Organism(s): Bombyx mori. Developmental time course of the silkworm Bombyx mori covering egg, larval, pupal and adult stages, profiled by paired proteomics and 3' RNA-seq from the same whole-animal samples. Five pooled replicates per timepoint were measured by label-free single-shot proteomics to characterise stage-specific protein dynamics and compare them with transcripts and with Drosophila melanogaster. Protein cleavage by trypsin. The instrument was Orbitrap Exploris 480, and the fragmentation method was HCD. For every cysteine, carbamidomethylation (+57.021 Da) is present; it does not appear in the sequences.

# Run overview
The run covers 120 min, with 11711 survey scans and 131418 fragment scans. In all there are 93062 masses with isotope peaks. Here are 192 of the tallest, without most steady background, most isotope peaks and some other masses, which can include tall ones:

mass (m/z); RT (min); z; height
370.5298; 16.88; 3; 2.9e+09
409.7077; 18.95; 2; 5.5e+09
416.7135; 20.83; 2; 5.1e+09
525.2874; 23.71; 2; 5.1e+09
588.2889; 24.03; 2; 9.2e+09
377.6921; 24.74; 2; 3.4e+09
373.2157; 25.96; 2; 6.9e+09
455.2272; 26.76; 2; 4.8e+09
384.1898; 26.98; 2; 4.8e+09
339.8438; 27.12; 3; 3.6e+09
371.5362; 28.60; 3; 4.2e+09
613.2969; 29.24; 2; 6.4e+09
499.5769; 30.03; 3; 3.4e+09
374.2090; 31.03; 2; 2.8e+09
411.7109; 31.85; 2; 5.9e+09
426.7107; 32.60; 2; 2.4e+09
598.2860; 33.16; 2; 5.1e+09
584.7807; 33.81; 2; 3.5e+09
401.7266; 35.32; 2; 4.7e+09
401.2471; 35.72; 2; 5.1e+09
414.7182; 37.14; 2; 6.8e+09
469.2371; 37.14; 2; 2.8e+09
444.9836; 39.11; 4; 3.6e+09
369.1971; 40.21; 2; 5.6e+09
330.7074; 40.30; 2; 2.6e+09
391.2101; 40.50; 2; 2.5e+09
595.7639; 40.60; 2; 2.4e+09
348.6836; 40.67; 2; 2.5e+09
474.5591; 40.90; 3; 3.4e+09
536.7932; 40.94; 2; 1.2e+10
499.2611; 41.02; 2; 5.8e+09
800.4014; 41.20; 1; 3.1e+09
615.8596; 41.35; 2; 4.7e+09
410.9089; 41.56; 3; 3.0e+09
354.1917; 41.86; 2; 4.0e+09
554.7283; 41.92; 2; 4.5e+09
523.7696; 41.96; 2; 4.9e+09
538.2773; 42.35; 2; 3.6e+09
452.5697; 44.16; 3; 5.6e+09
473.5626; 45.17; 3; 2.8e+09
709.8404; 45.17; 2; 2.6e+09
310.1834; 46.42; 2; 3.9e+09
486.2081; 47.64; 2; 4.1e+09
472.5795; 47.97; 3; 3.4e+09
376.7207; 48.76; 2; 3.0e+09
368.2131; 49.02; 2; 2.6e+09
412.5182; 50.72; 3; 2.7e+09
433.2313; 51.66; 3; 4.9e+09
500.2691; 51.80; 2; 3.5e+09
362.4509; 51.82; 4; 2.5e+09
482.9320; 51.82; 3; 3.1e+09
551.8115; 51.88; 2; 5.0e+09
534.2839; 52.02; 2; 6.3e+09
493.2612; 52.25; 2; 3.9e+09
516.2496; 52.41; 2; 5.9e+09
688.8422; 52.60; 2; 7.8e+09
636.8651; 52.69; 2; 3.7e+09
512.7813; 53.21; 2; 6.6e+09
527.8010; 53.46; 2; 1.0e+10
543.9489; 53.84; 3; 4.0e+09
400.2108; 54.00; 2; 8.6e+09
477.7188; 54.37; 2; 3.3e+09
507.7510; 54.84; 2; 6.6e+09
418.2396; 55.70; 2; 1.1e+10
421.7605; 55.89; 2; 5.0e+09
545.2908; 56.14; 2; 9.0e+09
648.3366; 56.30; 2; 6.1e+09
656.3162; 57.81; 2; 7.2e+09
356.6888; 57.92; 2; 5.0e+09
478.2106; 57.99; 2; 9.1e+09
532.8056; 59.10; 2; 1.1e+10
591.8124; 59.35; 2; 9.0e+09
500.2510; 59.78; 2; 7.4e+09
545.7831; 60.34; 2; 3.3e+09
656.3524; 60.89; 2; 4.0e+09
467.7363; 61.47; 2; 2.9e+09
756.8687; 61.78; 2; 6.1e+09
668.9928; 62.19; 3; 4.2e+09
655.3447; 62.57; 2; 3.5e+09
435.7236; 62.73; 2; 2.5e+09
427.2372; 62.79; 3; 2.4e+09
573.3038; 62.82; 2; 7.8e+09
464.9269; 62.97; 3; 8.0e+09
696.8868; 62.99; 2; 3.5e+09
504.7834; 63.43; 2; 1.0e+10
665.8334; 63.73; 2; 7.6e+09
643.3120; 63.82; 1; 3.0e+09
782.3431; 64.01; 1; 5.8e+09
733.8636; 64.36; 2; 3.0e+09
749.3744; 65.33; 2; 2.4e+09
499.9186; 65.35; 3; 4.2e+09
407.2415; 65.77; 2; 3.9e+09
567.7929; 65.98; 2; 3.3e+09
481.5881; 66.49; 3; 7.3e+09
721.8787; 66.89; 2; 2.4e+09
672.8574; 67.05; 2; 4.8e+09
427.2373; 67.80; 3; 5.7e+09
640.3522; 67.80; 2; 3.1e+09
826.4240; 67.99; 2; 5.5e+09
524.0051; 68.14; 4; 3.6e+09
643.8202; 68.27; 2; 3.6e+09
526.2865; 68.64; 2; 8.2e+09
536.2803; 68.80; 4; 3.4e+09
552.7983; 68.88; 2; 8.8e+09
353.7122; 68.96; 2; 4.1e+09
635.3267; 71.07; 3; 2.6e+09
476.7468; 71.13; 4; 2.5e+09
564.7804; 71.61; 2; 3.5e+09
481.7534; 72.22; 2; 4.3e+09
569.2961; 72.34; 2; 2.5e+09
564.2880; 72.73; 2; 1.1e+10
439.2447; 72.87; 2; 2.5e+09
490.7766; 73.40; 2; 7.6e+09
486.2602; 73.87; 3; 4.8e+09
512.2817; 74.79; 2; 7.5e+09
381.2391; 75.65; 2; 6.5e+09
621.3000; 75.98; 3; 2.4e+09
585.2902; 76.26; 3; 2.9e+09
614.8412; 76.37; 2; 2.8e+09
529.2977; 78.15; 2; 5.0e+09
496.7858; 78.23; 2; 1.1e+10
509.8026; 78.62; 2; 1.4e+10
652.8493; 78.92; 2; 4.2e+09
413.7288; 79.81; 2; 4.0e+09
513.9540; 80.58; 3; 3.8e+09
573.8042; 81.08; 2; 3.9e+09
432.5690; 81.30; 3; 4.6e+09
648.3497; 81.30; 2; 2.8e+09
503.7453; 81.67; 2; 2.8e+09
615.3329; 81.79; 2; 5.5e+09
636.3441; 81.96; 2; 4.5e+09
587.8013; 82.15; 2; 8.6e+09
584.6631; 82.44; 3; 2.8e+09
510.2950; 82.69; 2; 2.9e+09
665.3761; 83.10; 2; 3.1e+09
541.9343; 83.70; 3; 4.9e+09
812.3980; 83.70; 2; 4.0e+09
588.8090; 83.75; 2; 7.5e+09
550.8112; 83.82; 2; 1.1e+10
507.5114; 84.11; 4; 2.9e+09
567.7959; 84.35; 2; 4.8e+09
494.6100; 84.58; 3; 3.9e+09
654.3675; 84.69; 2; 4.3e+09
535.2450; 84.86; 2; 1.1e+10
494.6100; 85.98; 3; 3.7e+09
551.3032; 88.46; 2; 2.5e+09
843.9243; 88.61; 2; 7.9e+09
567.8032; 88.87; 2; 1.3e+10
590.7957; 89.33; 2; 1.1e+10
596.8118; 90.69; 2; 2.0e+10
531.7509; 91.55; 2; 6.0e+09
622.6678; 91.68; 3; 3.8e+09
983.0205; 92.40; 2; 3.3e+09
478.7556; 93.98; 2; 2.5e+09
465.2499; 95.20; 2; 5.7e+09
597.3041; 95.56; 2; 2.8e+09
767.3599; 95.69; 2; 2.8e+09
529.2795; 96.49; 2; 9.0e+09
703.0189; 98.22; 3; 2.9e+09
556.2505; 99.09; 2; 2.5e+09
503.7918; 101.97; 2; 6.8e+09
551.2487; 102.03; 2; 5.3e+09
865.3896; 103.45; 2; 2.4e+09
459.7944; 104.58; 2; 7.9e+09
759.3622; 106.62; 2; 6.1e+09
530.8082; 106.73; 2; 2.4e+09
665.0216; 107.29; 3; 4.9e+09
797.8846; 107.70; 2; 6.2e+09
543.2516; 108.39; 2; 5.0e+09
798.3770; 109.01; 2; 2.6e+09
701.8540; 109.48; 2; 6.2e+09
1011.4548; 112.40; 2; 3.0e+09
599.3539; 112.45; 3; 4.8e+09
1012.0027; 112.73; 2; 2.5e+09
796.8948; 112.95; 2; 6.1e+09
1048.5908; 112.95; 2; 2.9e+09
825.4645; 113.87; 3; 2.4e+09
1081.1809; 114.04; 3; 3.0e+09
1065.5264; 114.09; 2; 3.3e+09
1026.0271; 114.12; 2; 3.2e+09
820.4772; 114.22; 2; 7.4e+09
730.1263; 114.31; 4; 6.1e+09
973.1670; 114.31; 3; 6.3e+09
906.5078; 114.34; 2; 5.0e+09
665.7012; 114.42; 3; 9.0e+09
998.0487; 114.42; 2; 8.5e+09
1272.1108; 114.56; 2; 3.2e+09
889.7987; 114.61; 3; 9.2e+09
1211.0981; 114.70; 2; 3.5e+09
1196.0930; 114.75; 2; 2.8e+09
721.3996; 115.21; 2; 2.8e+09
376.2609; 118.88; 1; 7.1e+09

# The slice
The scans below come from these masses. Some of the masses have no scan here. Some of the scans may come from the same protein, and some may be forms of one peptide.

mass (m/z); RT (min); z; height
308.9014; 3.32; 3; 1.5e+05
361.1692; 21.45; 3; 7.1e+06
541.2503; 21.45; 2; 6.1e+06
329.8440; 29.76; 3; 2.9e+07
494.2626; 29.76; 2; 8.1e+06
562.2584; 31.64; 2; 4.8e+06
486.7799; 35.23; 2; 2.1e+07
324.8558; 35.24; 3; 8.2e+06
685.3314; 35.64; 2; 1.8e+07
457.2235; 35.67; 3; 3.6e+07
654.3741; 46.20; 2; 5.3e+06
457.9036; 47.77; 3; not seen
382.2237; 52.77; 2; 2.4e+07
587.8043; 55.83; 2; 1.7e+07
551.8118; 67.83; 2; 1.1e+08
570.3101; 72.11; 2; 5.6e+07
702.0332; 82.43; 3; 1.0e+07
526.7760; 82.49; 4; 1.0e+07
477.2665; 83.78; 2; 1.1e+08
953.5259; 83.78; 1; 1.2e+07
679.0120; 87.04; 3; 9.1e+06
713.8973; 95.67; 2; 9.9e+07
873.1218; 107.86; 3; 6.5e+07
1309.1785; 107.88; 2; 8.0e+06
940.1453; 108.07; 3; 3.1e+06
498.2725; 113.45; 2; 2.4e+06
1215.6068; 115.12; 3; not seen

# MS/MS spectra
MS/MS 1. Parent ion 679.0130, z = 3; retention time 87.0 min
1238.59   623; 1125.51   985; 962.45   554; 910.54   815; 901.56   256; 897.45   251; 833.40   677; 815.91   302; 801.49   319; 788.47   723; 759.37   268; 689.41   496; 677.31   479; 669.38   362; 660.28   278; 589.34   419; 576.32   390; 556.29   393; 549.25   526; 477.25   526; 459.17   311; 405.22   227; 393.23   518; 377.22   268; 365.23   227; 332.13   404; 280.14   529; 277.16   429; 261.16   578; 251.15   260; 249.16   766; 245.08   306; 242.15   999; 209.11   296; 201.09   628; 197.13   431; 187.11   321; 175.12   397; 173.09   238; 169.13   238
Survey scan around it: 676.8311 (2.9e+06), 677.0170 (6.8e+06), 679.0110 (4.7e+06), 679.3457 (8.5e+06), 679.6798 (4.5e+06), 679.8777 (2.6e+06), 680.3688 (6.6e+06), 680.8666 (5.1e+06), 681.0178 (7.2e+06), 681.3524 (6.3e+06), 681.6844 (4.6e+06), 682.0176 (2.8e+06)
Explained peaks:
261.16	y2+ +NK
549.25	y4+ +CQ
677.31	y5+ +Q
833.40	y7+ +GV
962.45	y8+ +E
1125.51	y9+ +Y
1238.59	y10+ +L
759.37	y13++ +AAH
815.91	y14++ +I
897.45	y15++ +Y
242.15	b3+ +AGL
405.22	b4+ +Y
589.34	b6+ +IA
660.28	y5-NH3+
377.22	a4+
280.14	int. AAH
393.23	int. IAAH
Call: AGLYIAAHLYEGVQCQNK
Confidence: 99%

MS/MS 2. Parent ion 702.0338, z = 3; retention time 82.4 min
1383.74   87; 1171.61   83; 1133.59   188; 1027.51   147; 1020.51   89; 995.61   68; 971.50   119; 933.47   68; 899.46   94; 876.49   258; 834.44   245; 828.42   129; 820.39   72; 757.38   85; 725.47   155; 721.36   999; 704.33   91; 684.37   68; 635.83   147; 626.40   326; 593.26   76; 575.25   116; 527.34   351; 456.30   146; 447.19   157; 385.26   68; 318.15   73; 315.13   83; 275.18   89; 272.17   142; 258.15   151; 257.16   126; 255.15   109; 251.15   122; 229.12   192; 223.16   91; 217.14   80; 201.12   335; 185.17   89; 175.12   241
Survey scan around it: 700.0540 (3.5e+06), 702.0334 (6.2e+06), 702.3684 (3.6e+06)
Explained peaks:
721.36	y6+
834.44	y7+ +L
971.50	y8+ +H
1171.61	y10+ +SI
229.12	b2+ +VE
820.39	b7+
933.47	b8+ +I
1020.51	b9+ +S
1133.59	b10+ +I
635.83	b11++ +H
1383.74	b12+ +L
257.16	y2-H2O+
704.33	y6-NH3+
201.12	a2+
258.15	a3+
223.16	int. IH-CO
251.15	int. IH
318.15	int. PGY
447.19	int. PGYE
575.25	int. PGYEQ
Call: VEGDKYQISIHLPGYEQK
Confidence: 90%

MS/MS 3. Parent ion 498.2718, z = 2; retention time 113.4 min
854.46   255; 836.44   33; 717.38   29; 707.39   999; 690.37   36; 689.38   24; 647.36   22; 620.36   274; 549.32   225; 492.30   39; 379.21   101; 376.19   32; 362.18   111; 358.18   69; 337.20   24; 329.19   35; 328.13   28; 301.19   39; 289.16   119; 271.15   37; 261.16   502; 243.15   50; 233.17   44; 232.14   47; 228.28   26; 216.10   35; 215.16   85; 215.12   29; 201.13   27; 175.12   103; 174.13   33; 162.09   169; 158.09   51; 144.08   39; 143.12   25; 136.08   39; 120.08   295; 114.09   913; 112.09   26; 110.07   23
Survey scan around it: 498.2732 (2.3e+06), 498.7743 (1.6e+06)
Explained peaks:
175.12	y1+ +R
232.14	y2+ +G
379.21	y3+ +F
492.30	y4+ +I
549.32	y5+ +G
620.36	y6+ +A
707.39	y7+ +S
854.46	y8+ +F
289.16	b2+ +(ac)-VF
376.19	b3+ +S
158.09	y1-NH3+
215.12	y2-NH3+
362.18	y3-NH3+
689.38	y7-H2O+
836.44	y8-H2O+
271.15	b2-H2O+
358.18	b3-H2O+
114.09	a1+
261.16	a2+
216.10	int. SAG
329.19	int. SAGI
112.09	imm(R-NH3)
120.08	imm(F)
Call: (ac)-VFSAGIFGR
Confidence: 80%
Close rivals: another sequence or form [20%]

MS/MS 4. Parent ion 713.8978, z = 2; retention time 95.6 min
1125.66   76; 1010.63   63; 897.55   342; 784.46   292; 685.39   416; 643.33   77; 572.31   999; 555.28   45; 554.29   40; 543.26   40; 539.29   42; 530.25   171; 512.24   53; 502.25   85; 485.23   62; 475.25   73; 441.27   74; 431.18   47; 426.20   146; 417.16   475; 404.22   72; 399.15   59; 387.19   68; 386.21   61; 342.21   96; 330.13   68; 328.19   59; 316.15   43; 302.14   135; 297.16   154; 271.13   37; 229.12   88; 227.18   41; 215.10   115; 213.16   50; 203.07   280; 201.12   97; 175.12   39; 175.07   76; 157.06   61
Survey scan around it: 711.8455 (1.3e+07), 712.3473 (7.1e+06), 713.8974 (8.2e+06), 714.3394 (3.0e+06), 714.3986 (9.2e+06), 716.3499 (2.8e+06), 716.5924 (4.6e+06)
Explained peaks:
404.22	y3+ +QEK
475.25	y4+ +A
572.31	y5+ +P
685.39	y6+ +L
784.46	y7+ +V
897.55	y8+ +L
1010.63	y9+ +I
1125.66	y10+ +D
203.07	b2+ +SD
302.14	b3+ +V
417.16	b4+ +D
530.25	b5+ +I
643.33	b6+ +L
386.21	y3-H2O+
387.19	y3-NH3+
555.28	y5-NH3+
399.15	b4-H2O+
512.24	b5-H2O+
175.07	a2+
502.25	a5+
201.12	int. DI-CO
213.16	int. LV
215.10	int. DV
227.18	int. IL
229.12	int. DI
297.16	int. PAQ
328.19	int. VDI
330.13	int. DVD
342.21	int. DIL
426.20	int. PAQE
441.27	int. VDIL
Call: SDVDILVLPAQEK
Confidence: 99%

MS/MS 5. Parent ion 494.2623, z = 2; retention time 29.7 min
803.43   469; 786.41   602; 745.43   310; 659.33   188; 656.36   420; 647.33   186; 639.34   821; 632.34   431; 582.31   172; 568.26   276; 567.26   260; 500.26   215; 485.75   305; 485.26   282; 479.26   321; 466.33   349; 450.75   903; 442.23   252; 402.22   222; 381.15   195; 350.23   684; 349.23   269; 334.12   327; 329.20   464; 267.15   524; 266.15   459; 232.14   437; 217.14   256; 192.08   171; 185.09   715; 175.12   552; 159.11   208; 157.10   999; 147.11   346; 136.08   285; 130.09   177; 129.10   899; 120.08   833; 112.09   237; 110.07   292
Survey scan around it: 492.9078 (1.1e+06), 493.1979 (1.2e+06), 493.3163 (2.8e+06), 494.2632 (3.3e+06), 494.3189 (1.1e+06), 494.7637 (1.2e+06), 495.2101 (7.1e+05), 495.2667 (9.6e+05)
Explained peaks:
175.12	y1+ +R
232.14	y2+ +G
329.20	y3+ +P
656.36	y7+
803.43	y8+ +F
402.22	y8++
450.75	y9++ +P
185.09	b2+ +SP
659.33	b7+
582.31	y6-NH3+
639.34	y7-NH3+
786.41	y8-NH3+
442.23	y9-NH3++
157.10	a2+
485.26	prec-H2O++
112.09	imm(R-NH3)
120.08	imm(F)
485.75	prec-H2O++ 13C
Call: SPFGGGRPGR
Confidence: 99%

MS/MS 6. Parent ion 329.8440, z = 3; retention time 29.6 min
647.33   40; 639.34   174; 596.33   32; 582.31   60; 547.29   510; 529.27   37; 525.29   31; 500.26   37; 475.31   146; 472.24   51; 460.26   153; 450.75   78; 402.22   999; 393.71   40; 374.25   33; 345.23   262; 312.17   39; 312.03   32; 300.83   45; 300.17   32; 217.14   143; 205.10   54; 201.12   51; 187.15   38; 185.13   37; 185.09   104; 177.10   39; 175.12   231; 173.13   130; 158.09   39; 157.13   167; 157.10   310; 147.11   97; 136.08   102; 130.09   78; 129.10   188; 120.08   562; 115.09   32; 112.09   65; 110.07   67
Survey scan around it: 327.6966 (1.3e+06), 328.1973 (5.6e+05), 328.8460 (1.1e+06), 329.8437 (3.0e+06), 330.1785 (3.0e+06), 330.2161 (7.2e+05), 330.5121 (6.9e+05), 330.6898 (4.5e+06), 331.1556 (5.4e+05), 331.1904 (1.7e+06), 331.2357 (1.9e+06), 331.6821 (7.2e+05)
Same neutral mass as scan 5, at another charge and at about the same time. The peaks in common include scan 5's b2+, y1+, y8++ and y9++.
Explained peaks:
175.12	y1+ +R
300.17	y6++
402.22	y8++ +FG
450.75	y9++ +P
300.83	y9+++
185.09	b2+ +SP
158.09	y1-NH3+
312.17	y3-NH3+
525.29	y5-NH3+
582.31	y6-NH3+
639.34	y7-NH3+
393.71	y8-NH3++
157.10	a2+
177.10	int. FG-CO
205.10	int. FG
112.09	imm(R-NH3)
120.08	imm(F)
Call: SPFGGGRPGR
Confidence: 90%

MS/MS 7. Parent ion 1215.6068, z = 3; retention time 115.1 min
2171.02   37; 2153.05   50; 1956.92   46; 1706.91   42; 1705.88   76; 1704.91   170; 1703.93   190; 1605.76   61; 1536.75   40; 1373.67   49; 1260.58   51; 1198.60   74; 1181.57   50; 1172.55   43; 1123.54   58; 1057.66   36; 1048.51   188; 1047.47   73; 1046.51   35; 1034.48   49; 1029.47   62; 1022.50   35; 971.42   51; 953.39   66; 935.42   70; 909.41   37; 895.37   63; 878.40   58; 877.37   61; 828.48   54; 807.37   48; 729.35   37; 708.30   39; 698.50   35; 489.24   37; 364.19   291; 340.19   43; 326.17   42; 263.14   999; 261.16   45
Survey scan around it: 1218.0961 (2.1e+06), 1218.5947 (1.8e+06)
Explained peaks: none
Call: no confident match

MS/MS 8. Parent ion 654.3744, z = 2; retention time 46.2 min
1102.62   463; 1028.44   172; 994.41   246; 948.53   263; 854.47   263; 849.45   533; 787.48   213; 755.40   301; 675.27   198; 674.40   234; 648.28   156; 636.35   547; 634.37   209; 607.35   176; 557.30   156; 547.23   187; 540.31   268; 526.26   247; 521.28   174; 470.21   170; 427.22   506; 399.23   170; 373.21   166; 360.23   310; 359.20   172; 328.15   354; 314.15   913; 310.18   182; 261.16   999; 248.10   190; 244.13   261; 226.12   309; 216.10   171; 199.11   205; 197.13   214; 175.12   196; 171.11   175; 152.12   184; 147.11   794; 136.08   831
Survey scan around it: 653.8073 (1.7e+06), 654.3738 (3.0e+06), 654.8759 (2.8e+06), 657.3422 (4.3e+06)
Explained peaks: none
Call: no peptide assigned

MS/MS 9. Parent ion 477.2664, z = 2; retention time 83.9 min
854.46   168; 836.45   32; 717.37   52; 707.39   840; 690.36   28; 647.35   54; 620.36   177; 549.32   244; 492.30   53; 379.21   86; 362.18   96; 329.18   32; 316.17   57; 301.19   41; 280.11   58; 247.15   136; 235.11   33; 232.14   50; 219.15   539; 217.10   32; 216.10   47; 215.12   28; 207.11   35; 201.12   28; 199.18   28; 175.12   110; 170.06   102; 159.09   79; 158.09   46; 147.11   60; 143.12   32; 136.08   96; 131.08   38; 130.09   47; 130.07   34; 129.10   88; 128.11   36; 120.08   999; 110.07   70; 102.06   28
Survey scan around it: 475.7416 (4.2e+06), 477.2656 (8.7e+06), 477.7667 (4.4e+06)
Explained peaks:
175.12	y1+ +R
232.14	y2+ +G
379.21	y3+ +F
492.30	y4+ +I
549.32	y5+ +G
620.36	y6+ +A
707.39	y7+ +S
854.46	y8+ +F
247.15	b2+ +VF
158.09	y1-NH3+
215.12	y2-NH3+
362.18	y3-NH3+
690.36	y7-NH3+
836.45	y8-H2O+
316.17	b3-H2O+
219.15	a2+
207.11	int. FS-CO
216.10	int. SAG
217.10	int. FS-H2O
235.11	int. FS
329.18	int. SAGI
120.08	imm(F)
Call: VFSAGIFGR
Confidence: 99%

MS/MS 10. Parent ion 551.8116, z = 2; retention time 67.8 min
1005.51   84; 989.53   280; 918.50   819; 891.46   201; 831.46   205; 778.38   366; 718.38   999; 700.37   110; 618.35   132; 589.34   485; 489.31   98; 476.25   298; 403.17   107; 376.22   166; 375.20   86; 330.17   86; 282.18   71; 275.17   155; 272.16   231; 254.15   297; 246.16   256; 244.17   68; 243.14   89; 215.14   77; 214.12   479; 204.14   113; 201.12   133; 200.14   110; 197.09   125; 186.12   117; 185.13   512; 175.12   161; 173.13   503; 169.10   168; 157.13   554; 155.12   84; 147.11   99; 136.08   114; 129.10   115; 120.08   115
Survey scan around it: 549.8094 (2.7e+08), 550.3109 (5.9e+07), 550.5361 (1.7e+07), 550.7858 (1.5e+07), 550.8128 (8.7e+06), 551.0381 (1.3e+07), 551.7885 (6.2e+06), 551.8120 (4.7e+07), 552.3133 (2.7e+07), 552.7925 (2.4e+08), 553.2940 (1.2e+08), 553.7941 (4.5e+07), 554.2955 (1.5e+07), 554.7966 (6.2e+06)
Explained peaks:
175.12	y1+ +R
246.16	y2+ +A
375.20	y3+ +E
476.25	y4+ +T
589.34	y5+ +L
718.38	y6+ +E
831.46	y7+ +I
918.50	y8+ +S
989.53	y9+ +A
185.13	b2+ +LA
272.16	b3+ +S
700.37	y6-H2O+
254.15	b3-H2O+
157.13	a2+
244.17	a3+
173.13	int. SI-CO
201.12	int. SI
215.14	int. LT
243.14	int. IE
330.17	int. SIE
Call: LASIELTEAR
Confidence: 99%
Likely also present: VNICELTAGK/2 at m/z 552.79, with y1+ 147.11, y2+ 204.14, b2+ 214.12, y3+ 275.17, y4+ 376.22, y5+ 489.31, y7+ 778.38, y8+ 891.46, y9+ 1005.51

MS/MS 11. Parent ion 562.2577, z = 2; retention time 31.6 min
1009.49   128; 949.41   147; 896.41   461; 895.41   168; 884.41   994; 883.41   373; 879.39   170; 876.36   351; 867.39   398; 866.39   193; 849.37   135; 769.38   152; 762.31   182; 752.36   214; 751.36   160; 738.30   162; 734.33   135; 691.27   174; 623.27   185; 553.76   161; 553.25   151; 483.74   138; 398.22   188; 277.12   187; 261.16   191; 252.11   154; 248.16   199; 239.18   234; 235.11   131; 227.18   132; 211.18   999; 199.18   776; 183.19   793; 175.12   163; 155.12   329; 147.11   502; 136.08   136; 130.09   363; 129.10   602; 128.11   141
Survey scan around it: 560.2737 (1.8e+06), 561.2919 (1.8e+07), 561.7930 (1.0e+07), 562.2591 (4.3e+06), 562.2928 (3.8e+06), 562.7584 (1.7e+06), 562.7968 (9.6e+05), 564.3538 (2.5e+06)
Explained peaks:
147.11	y1+ +K
248.16	y2+ +T
483.74	y8++
691.27	b5+
762.31	b6+ +A
876.36	b7+ +N
129.10	y1-H2O+
130.09	y1-NH3+
277.12	a2+
553.25	prec-H2O++
553.76	prec-H2O++ 13C
Call: (ac)-DFDRDANTK
Confidence: 85%
Close rivals: another sequence or form [15%]

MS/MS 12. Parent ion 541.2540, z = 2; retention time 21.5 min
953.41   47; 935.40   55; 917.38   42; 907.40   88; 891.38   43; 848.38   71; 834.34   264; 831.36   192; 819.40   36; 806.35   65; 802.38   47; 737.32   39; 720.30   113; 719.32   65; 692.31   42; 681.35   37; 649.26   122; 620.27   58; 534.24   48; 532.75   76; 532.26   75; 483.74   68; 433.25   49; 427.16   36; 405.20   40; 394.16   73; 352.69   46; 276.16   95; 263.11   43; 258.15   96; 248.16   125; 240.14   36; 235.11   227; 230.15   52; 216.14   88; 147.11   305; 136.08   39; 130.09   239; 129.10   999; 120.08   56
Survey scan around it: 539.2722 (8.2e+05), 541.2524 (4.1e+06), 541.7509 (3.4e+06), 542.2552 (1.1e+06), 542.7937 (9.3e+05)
Relative to scan 11, this peptide measures about 42.01 Da lighter. The peaks in common include that scan's y1+, y2+ and y8++. Shifted by that mass: that scan's b5+ to 649.26, b6+ to 720.30, b7+ to 834.34.
Explained peaks:
147.11	y1+ +K
248.16	y2+ +T
433.25	y4+ +AN
352.69	y6++ +RD
819.40	y7+ +D
483.74	y8++ +F
263.11	b2+ +DF
534.24	b4+ +DR
649.26	b5+ +D
720.30	b6+ +A
834.34	b7+ +N
935.40	b8+ +T
129.10	y1-H2O+
130.09	y1-NH3+
230.15	y2-H2O+
802.38	y7-NH3+
917.38	b8-H2O+
235.11	a2+
692.31	a6+
806.35	a7+
907.40	a8+
120.08	imm(F)
Call: DFDRDANTK
Confidence: 99%

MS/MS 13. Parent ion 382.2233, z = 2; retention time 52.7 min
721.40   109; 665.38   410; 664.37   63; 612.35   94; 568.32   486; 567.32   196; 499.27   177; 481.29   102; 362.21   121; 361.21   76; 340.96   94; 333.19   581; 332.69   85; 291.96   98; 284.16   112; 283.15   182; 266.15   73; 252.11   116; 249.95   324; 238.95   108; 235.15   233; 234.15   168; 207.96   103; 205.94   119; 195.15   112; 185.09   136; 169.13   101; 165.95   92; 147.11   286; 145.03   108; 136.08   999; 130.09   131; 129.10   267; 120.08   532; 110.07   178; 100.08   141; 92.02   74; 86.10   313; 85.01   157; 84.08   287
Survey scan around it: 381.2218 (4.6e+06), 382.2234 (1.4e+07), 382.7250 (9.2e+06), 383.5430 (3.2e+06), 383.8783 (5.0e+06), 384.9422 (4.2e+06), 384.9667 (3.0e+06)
Explained peaks:
147.11	y1+ +K
234.15	y2+ +S
567.32	y5+ +SVF
664.37	y6+ +P
332.69	y6++
284.16	b3+ +VPS
129.10	y1-H2O+
130.09	y1-NH3+
266.15	b3-H2O+
169.13	a2+
84.08	imm(K-NH3)
120.08	imm(F)
Call: VPSVFSK
Confidence: 99%

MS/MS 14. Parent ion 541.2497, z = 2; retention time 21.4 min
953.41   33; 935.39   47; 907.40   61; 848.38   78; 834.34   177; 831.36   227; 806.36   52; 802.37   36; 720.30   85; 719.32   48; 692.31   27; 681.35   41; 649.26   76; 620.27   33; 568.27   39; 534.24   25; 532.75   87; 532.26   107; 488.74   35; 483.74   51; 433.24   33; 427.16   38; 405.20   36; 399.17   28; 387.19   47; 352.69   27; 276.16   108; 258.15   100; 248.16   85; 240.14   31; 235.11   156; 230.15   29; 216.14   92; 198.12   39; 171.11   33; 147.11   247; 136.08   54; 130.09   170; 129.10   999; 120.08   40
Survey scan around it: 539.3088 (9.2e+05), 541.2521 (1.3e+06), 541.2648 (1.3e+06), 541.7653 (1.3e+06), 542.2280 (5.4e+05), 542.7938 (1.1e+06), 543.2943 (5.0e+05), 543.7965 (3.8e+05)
Same precursor as scan 12 and at about the same time. Recurring here: that scan's b6+, b7+, b8+, y1+, y2+, y4+, y6++ and y8++.
Explained peaks:
147.11	y1+ +K
248.16	y2+ +T
433.24	y4+ +AN
352.69	y6++ +RD
483.74	y8++ +FD
534.24	b4+
649.26	b5+ +D
720.30	b6+ +A
834.34	b7+ +N
935.39	b8+ +T
129.10	y1-H2O+
130.09	y1-NH3+
230.15	y2-H2O+
802.37	y7-NH3+
235.11	a2+
692.31	a6+
907.40	a8+
120.08	imm(F)
Call: DFDRDANTK
Confidence: 99%

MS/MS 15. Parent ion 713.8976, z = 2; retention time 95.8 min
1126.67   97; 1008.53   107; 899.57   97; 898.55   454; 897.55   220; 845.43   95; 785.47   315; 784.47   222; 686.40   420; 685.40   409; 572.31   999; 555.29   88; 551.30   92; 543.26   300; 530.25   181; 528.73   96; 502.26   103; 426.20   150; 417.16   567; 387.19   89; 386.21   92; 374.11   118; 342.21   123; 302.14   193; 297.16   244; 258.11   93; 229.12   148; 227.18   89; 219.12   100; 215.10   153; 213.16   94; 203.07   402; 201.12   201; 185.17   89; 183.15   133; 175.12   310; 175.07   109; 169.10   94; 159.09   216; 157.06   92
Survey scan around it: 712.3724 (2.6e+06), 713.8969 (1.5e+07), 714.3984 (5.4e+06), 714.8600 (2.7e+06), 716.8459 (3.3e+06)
Same precursor as scan 4 and at about the same time. Recurring here: that scan's b2+, b3+, b4+, b5+, y5+, y6+, y7+ and y8+.
Explained peaks:
572.31	y5+
685.40	y6+ +L
784.47	y7+ +V
897.55	y8+ +L
203.07	b2+ +SD
302.14	b3+ +V
417.16	b4+ +D
530.25	b5+ +I
386.21	y3-H2O+
387.19	y3-NH3+
555.29	y5-NH3+
175.07	a2+
502.26	a5+
169.10	int. PA
185.17	int. LV-CO
201.12	int. DI-CO
213.16	int. LV
215.10	int. DV
227.18	int. IL
229.12	int. DI
297.16	int. PAQ
342.21	int. DIL
426.20	int. PAQE
Call: SDVDILVLPAQEK
Confidence: 99%

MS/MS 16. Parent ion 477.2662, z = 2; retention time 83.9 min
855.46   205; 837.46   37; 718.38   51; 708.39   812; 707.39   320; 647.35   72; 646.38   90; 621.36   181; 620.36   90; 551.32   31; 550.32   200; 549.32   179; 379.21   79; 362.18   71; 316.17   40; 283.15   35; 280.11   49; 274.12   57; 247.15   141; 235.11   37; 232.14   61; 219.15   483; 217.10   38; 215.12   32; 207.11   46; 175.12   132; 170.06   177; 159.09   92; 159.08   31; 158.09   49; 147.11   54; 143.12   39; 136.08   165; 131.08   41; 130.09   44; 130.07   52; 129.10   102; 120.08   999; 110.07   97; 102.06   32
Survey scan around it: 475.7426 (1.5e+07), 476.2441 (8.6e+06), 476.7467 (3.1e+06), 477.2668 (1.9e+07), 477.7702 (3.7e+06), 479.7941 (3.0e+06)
The same precursor as scan 9 and at about the same time. Recurring here: that scan's b2+, y1+, y2+, y3+, y5+, y6+ and y7+.
Explained peaks:
175.12	y1+ +R
232.14	y2+ +G
379.21	y3+ +F
549.32	y5+ +GI
620.36	y6+ +A
707.39	y7+ +S
247.15	b2+ +VF
158.09	y1-NH3+
215.12	y2-NH3+
362.18	y3-NH3+
316.17	b3-H2O+
219.15	a2+
131.08	int. SA-CO
159.08	int. SA
207.11	int. FS-CO
217.10	int. FS-H2O
235.11	int. FS
120.08	imm(F)
Call: VFSAGIFGR
Confidence: 99%

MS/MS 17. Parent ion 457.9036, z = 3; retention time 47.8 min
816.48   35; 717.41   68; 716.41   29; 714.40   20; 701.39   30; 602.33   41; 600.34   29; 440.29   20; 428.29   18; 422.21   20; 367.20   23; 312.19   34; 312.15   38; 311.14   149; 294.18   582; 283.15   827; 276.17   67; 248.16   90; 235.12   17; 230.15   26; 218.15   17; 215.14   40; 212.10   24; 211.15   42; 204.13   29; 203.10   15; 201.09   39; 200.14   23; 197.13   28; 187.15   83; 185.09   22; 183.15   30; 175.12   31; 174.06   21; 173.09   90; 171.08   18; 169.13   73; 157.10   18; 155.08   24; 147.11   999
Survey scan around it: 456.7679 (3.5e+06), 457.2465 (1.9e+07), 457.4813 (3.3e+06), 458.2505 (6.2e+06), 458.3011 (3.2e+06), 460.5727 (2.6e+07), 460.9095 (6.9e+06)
Explained peaks: none
Call: no confident match

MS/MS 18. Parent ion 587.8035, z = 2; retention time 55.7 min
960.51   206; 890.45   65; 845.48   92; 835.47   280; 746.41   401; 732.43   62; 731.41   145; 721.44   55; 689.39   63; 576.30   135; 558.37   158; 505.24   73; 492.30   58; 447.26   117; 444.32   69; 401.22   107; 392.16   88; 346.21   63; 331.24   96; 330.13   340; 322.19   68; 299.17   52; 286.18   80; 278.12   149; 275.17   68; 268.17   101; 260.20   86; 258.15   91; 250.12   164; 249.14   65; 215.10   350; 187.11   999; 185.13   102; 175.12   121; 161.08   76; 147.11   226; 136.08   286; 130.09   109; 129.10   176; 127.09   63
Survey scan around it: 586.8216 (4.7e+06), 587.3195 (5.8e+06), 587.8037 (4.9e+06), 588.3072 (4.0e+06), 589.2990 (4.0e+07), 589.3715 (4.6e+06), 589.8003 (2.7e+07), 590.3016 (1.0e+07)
Explained peaks:
147.11	y1+ +K
275.17	y2+ +Q
346.21	y3+ +A
447.26	y4+ +T
689.39	y6+ +LE
746.41	y7+ +G
845.48	y8+ +V
960.51	y9+ +D
215.10	b2+ +DV
330.13	b3+ +D
129.10	y1-H2O+
130.09	y1-NH3+
258.15	y2-NH3+
187.11	a2+
Call: DVDVGLETAQK
Confidence: 99%

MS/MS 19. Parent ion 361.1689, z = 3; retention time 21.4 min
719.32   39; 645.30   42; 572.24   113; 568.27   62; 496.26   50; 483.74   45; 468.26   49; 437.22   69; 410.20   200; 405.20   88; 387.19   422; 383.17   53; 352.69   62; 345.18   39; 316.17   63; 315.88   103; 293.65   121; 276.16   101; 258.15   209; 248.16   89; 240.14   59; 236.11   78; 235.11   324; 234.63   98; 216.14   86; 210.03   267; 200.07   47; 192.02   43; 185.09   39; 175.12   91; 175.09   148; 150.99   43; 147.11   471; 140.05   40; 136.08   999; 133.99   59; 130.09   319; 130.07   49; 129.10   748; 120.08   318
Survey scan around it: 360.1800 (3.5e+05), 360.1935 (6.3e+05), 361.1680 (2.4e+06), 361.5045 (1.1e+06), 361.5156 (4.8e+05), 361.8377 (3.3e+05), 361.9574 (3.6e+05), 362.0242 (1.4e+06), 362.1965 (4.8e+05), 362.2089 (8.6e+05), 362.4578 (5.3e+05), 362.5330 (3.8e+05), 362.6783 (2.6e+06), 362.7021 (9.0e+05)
The same neutral mass as scan 14, in a different charge state and at about the same time. Recurring here: scan 14's y1+, y2+, y6++ and y8++.
Explained peaks:
147.11	y1+ +K
248.16	y2+ +T
352.69	y6++
410.20	y7++ +D
483.74	y8++ +F
129.10	y1-H2O+
130.09	y1-NH3+
345.18	y3-NH3+
235.11	a2+
120.08	imm(F)
Call: DFDRDANTK
Confidence: 99%

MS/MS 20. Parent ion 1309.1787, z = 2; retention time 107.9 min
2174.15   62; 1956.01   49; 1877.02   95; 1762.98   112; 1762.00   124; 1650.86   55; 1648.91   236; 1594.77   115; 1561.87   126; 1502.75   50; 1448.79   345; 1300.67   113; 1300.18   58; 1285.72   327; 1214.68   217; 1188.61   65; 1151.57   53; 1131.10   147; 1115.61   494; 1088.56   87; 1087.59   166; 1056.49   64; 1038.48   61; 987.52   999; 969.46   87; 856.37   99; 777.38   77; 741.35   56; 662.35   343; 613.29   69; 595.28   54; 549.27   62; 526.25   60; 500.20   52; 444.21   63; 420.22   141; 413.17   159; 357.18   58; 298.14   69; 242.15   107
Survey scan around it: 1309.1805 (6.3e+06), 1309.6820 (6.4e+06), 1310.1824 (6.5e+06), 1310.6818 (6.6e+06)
Explained peaks:
420.22	y4+
549.27	y5+ +E
662.35	y6+ +L
777.38	y7+ +D
987.52	y9+ +PL
1115.61	y10+ +K
1214.68	y11+ +V
1285.72	y12+ +A
1448.79	y13+ +Y
1561.87	y14+ +L
1648.91	y15+ +S
1762.00	y16+ +L
1877.02	y17+ +D
2174.15	y20+ +PAE
1087.59	y20++
1131.10	y21++ +S
1188.61	y22++ +D
242.15	b2+ +LQ
357.18	b3+ +D
444.21	b4+ +S
741.35	b7+ +PAE
856.37	b8+ +D
969.46	b9+ +L
1056.49	b10+ +S
1502.75	b14+
1956.01	b18+
595.28	b6-NH3+
1038.48	b10-H2O+
1151.57	b11-H2O+
1300.18	prec-H2O++
1300.67	prec-NH3++
298.14	int. PAE
413.17	int. PAED
526.25	int. PAEDL
613.29	int. PAEDLS
Call: LQDSPAEDLSLYAVKPLDLESASR
Confidence: 99%

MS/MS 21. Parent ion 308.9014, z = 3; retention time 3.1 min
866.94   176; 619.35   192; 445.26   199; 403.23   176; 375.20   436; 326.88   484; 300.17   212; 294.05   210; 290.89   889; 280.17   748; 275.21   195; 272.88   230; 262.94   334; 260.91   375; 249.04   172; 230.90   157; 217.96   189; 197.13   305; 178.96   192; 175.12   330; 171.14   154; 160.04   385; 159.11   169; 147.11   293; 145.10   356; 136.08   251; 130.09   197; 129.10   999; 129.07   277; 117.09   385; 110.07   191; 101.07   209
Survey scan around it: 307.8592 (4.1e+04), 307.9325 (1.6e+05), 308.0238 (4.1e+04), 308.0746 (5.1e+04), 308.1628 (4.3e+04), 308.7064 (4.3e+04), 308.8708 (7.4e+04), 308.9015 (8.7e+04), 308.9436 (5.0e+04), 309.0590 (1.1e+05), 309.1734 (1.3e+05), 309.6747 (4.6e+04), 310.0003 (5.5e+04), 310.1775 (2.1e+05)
Explained peaks: none
Call: unknown

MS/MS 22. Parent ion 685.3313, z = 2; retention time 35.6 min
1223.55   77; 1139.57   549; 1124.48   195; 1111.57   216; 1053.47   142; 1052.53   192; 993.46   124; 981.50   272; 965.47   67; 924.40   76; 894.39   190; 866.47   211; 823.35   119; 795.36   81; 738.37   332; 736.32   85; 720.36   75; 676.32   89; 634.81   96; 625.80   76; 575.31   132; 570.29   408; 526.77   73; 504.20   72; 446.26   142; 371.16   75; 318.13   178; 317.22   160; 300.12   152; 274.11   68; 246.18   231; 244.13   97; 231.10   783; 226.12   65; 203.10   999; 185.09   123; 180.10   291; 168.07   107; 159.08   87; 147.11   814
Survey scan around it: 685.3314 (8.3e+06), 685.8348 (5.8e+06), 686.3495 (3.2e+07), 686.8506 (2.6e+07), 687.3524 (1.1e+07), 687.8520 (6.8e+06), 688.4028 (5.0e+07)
Explained peaks:
147.11	y1+ +K
246.18	y2+ +V
317.22	y3+ +A
446.26	y4+ +E
575.31	y5+ +E
738.37	y6+ +Y
866.47	y7+ +K
981.50	y8+ +D
1052.53	y9+ +A
526.77	y9++
1139.57	y10+ +S
570.29	y10++
634.81	y11++ +E
231.10	b2+ +TE
318.13	b3+ +S
504.20	b5+ +AD
795.36	b7+ +KY
924.40	b8+ +E
1124.48	b10+ +EA
1223.55	b11+ +V
720.36	y6-H2O+
625.80	y11-H2O++
300.12	b3-H2O+
371.16	b4-H2O+
203.10	a2+
676.32	prec-H2O++
159.08	int. SA
244.13	int. DK
274.11	int. SAD
Call: TESADKYEEAVK
Confidence: 99%

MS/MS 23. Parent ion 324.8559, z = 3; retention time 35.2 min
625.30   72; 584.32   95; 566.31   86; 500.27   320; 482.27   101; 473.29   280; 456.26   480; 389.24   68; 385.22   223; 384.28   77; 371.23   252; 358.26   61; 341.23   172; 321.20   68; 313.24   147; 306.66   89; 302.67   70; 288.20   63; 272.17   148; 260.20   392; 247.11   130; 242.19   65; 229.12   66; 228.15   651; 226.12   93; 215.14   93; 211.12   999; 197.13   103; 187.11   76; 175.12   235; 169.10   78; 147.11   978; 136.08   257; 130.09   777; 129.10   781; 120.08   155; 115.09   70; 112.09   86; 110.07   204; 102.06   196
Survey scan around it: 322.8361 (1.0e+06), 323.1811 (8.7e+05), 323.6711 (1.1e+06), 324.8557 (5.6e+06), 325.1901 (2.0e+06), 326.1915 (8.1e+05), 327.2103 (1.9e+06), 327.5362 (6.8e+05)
Explained peaks:
147.11	y1+ +K
260.20	y2+ +L
389.24	y3+ +E
228.15	b2+ +AR
341.23	b3+ +L
456.26	b4+ +D
584.32	b5+ +Q
129.10	y1-H2O+
130.09	y1-NH3+
242.19	y2-H2O+
371.23	y3-H2O+
500.27	y4-NH3+
211.12	b2-NH3+
566.31	b5-H2O+
313.24	a3+
229.12	int. LD
385.22	int. RLD
102.06	imm(E)
112.09	imm(R-NH3)
Call: ARLDQELK
Confidence: 99%

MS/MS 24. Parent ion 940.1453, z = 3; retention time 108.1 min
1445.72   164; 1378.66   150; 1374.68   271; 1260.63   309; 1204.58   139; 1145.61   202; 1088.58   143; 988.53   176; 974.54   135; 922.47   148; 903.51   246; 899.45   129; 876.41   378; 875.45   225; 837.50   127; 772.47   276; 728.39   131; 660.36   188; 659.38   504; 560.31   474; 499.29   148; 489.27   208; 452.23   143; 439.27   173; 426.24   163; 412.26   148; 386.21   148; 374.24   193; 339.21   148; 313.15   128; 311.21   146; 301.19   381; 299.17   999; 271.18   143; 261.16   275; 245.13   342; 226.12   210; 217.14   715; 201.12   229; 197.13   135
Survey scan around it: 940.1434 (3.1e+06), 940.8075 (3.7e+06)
Explained peaks:
261.16	y2+ +NK
374.24	y3+ +L
489.27	y4+ +D
560.31	y5+ +A
659.38	y6+ +V
772.47	y7+ +I
903.51	y8+ +M
974.54	y9+ +A
1088.58	y10+ +N
1145.61	y11+ +G
1260.63	y12+ +N(deam)
1374.68	y13+ +N
1445.72	y14+ +A
299.17	b3+ +ANI
412.26	b4+ +I
499.29	b5+ +S
837.50	b9+
271.18	a3+
201.12	int. IS
217.14	int. MI-CO
226.12	int. PAG
245.13	int. MI
313.15	int. SPAG
339.21	int. PAGI
Call: ANIISPAGIYASGSAANN(deam)GNAMIVADLNK
Confidence: 95%
Close rivals: ANIISPAGIYASGSAAN(deam)NGNAMIVADLNK [5%]
Localization is not certain.

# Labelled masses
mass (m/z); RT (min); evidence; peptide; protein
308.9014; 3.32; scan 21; unlabelled; -
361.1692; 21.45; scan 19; DFDRDANTK; Vanin C-terminal domain-containing protein (A0A8R2M9T4)
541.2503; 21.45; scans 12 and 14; DFDRDANTK; Vanin C-terminal domain-containing protein (A0A8R2M9T4)
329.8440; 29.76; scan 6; SPFGGGRPGR; RpS9
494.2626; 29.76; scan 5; SPFGGGRPGR; RpS9
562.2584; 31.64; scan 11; (ac)-DFDRDANTK; Vanin C-terminal domain-containing protein (A0A8R2M9T4)
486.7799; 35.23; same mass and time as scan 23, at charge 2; ARLDQELK; RpS9
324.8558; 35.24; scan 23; ARLDQELK; RpS9
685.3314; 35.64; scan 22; TESADKYEEAVK; Vanin C-terminal domain-containing protein (A0A8R2M9T4)
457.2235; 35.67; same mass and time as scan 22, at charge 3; TESADKYEEAVK; Vanin C-terminal domain-containing protein (A0A8R2M9T4)
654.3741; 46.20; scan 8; unlabelled; -
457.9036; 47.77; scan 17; unlabelled; -
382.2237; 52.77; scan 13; VPSVFSK; RpS9
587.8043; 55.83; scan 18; DVDVGLETAQK; Heat shock protein 25.4 (B0ZT34)
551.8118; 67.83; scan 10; LASIELTEAR; Vanin C-terminal domain-containing protein (A0A8R2M9T4)
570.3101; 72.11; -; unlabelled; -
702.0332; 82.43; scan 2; VEGDKYQISIHLPGYEQK; Heat shock protein 25.4 (B0ZT34)
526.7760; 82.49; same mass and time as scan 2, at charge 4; VEGDKYQISIHLPGYEQK; Heat shock protein 25.4 (B0ZT34)
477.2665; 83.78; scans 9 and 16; VFSAGIFGR; Vanin C-terminal domain-containing protein (A0A8R2M9T4)
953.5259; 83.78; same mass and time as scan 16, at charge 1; VFSAGIFGR; Vanin C-terminal domain-containing protein (A0A8R2M9T4)
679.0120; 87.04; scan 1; AGLYIAAHLYEGVQCQNK; Vanin C-terminal domain-containing protein (A0A8R2M9T4)
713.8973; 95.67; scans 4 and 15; SDVDILVLPAQEK; Vanin C-terminal domain-containing protein (A0A8R2M9T4)
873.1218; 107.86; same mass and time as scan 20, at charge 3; LQDSPAEDLSLYAVKPLDLESASR; Vanin C-terminal domain-containing protein (A0A8R2M9T4)
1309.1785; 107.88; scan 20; LQDSPAEDLSLYAVKPLDLESASR; Vanin C-terminal domain-containing protein (A0A8R2M9T4)
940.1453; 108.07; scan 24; ANIISPAGIYASGSAANN(deam)GNAMIVADLNK (site uncertain); Vanin C-terminal domain-containing protein (A0A8R2M9T4)
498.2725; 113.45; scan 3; (ac)-VFSAGIFGR (uncertain); Vanin C-terminal domain-containing protein (A0A8R2M9T4), if the peptide is right
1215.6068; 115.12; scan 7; unlabelled; -

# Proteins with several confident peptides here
- Scans 1, 4, 9, 10, 11, 12, 14, 15, 16, 19, 20, 22 and 24: 8 peptides of Vanin C-terminal domain-containing protein (A0A8R2M9T4). These scans cover residues 49-73, 82-99, 196-224, 240-263 and 383-410 of its 456 residues. Scan 3 may belong here too.
- Scans 2 and 18: 2 peptides of Heat shock protein 25.4 (100141506, B0ZT34). These scans cover residues 79-96 and 185-195 of its 223 residues.
- Scans 5, 6, 13 and 23: 3 peptides of Small ribosomal subunit protein uS4 (RpS9, Q5UAN5). These scans cover residues 6-12, 24-31 and 164-173 of its 194 residues.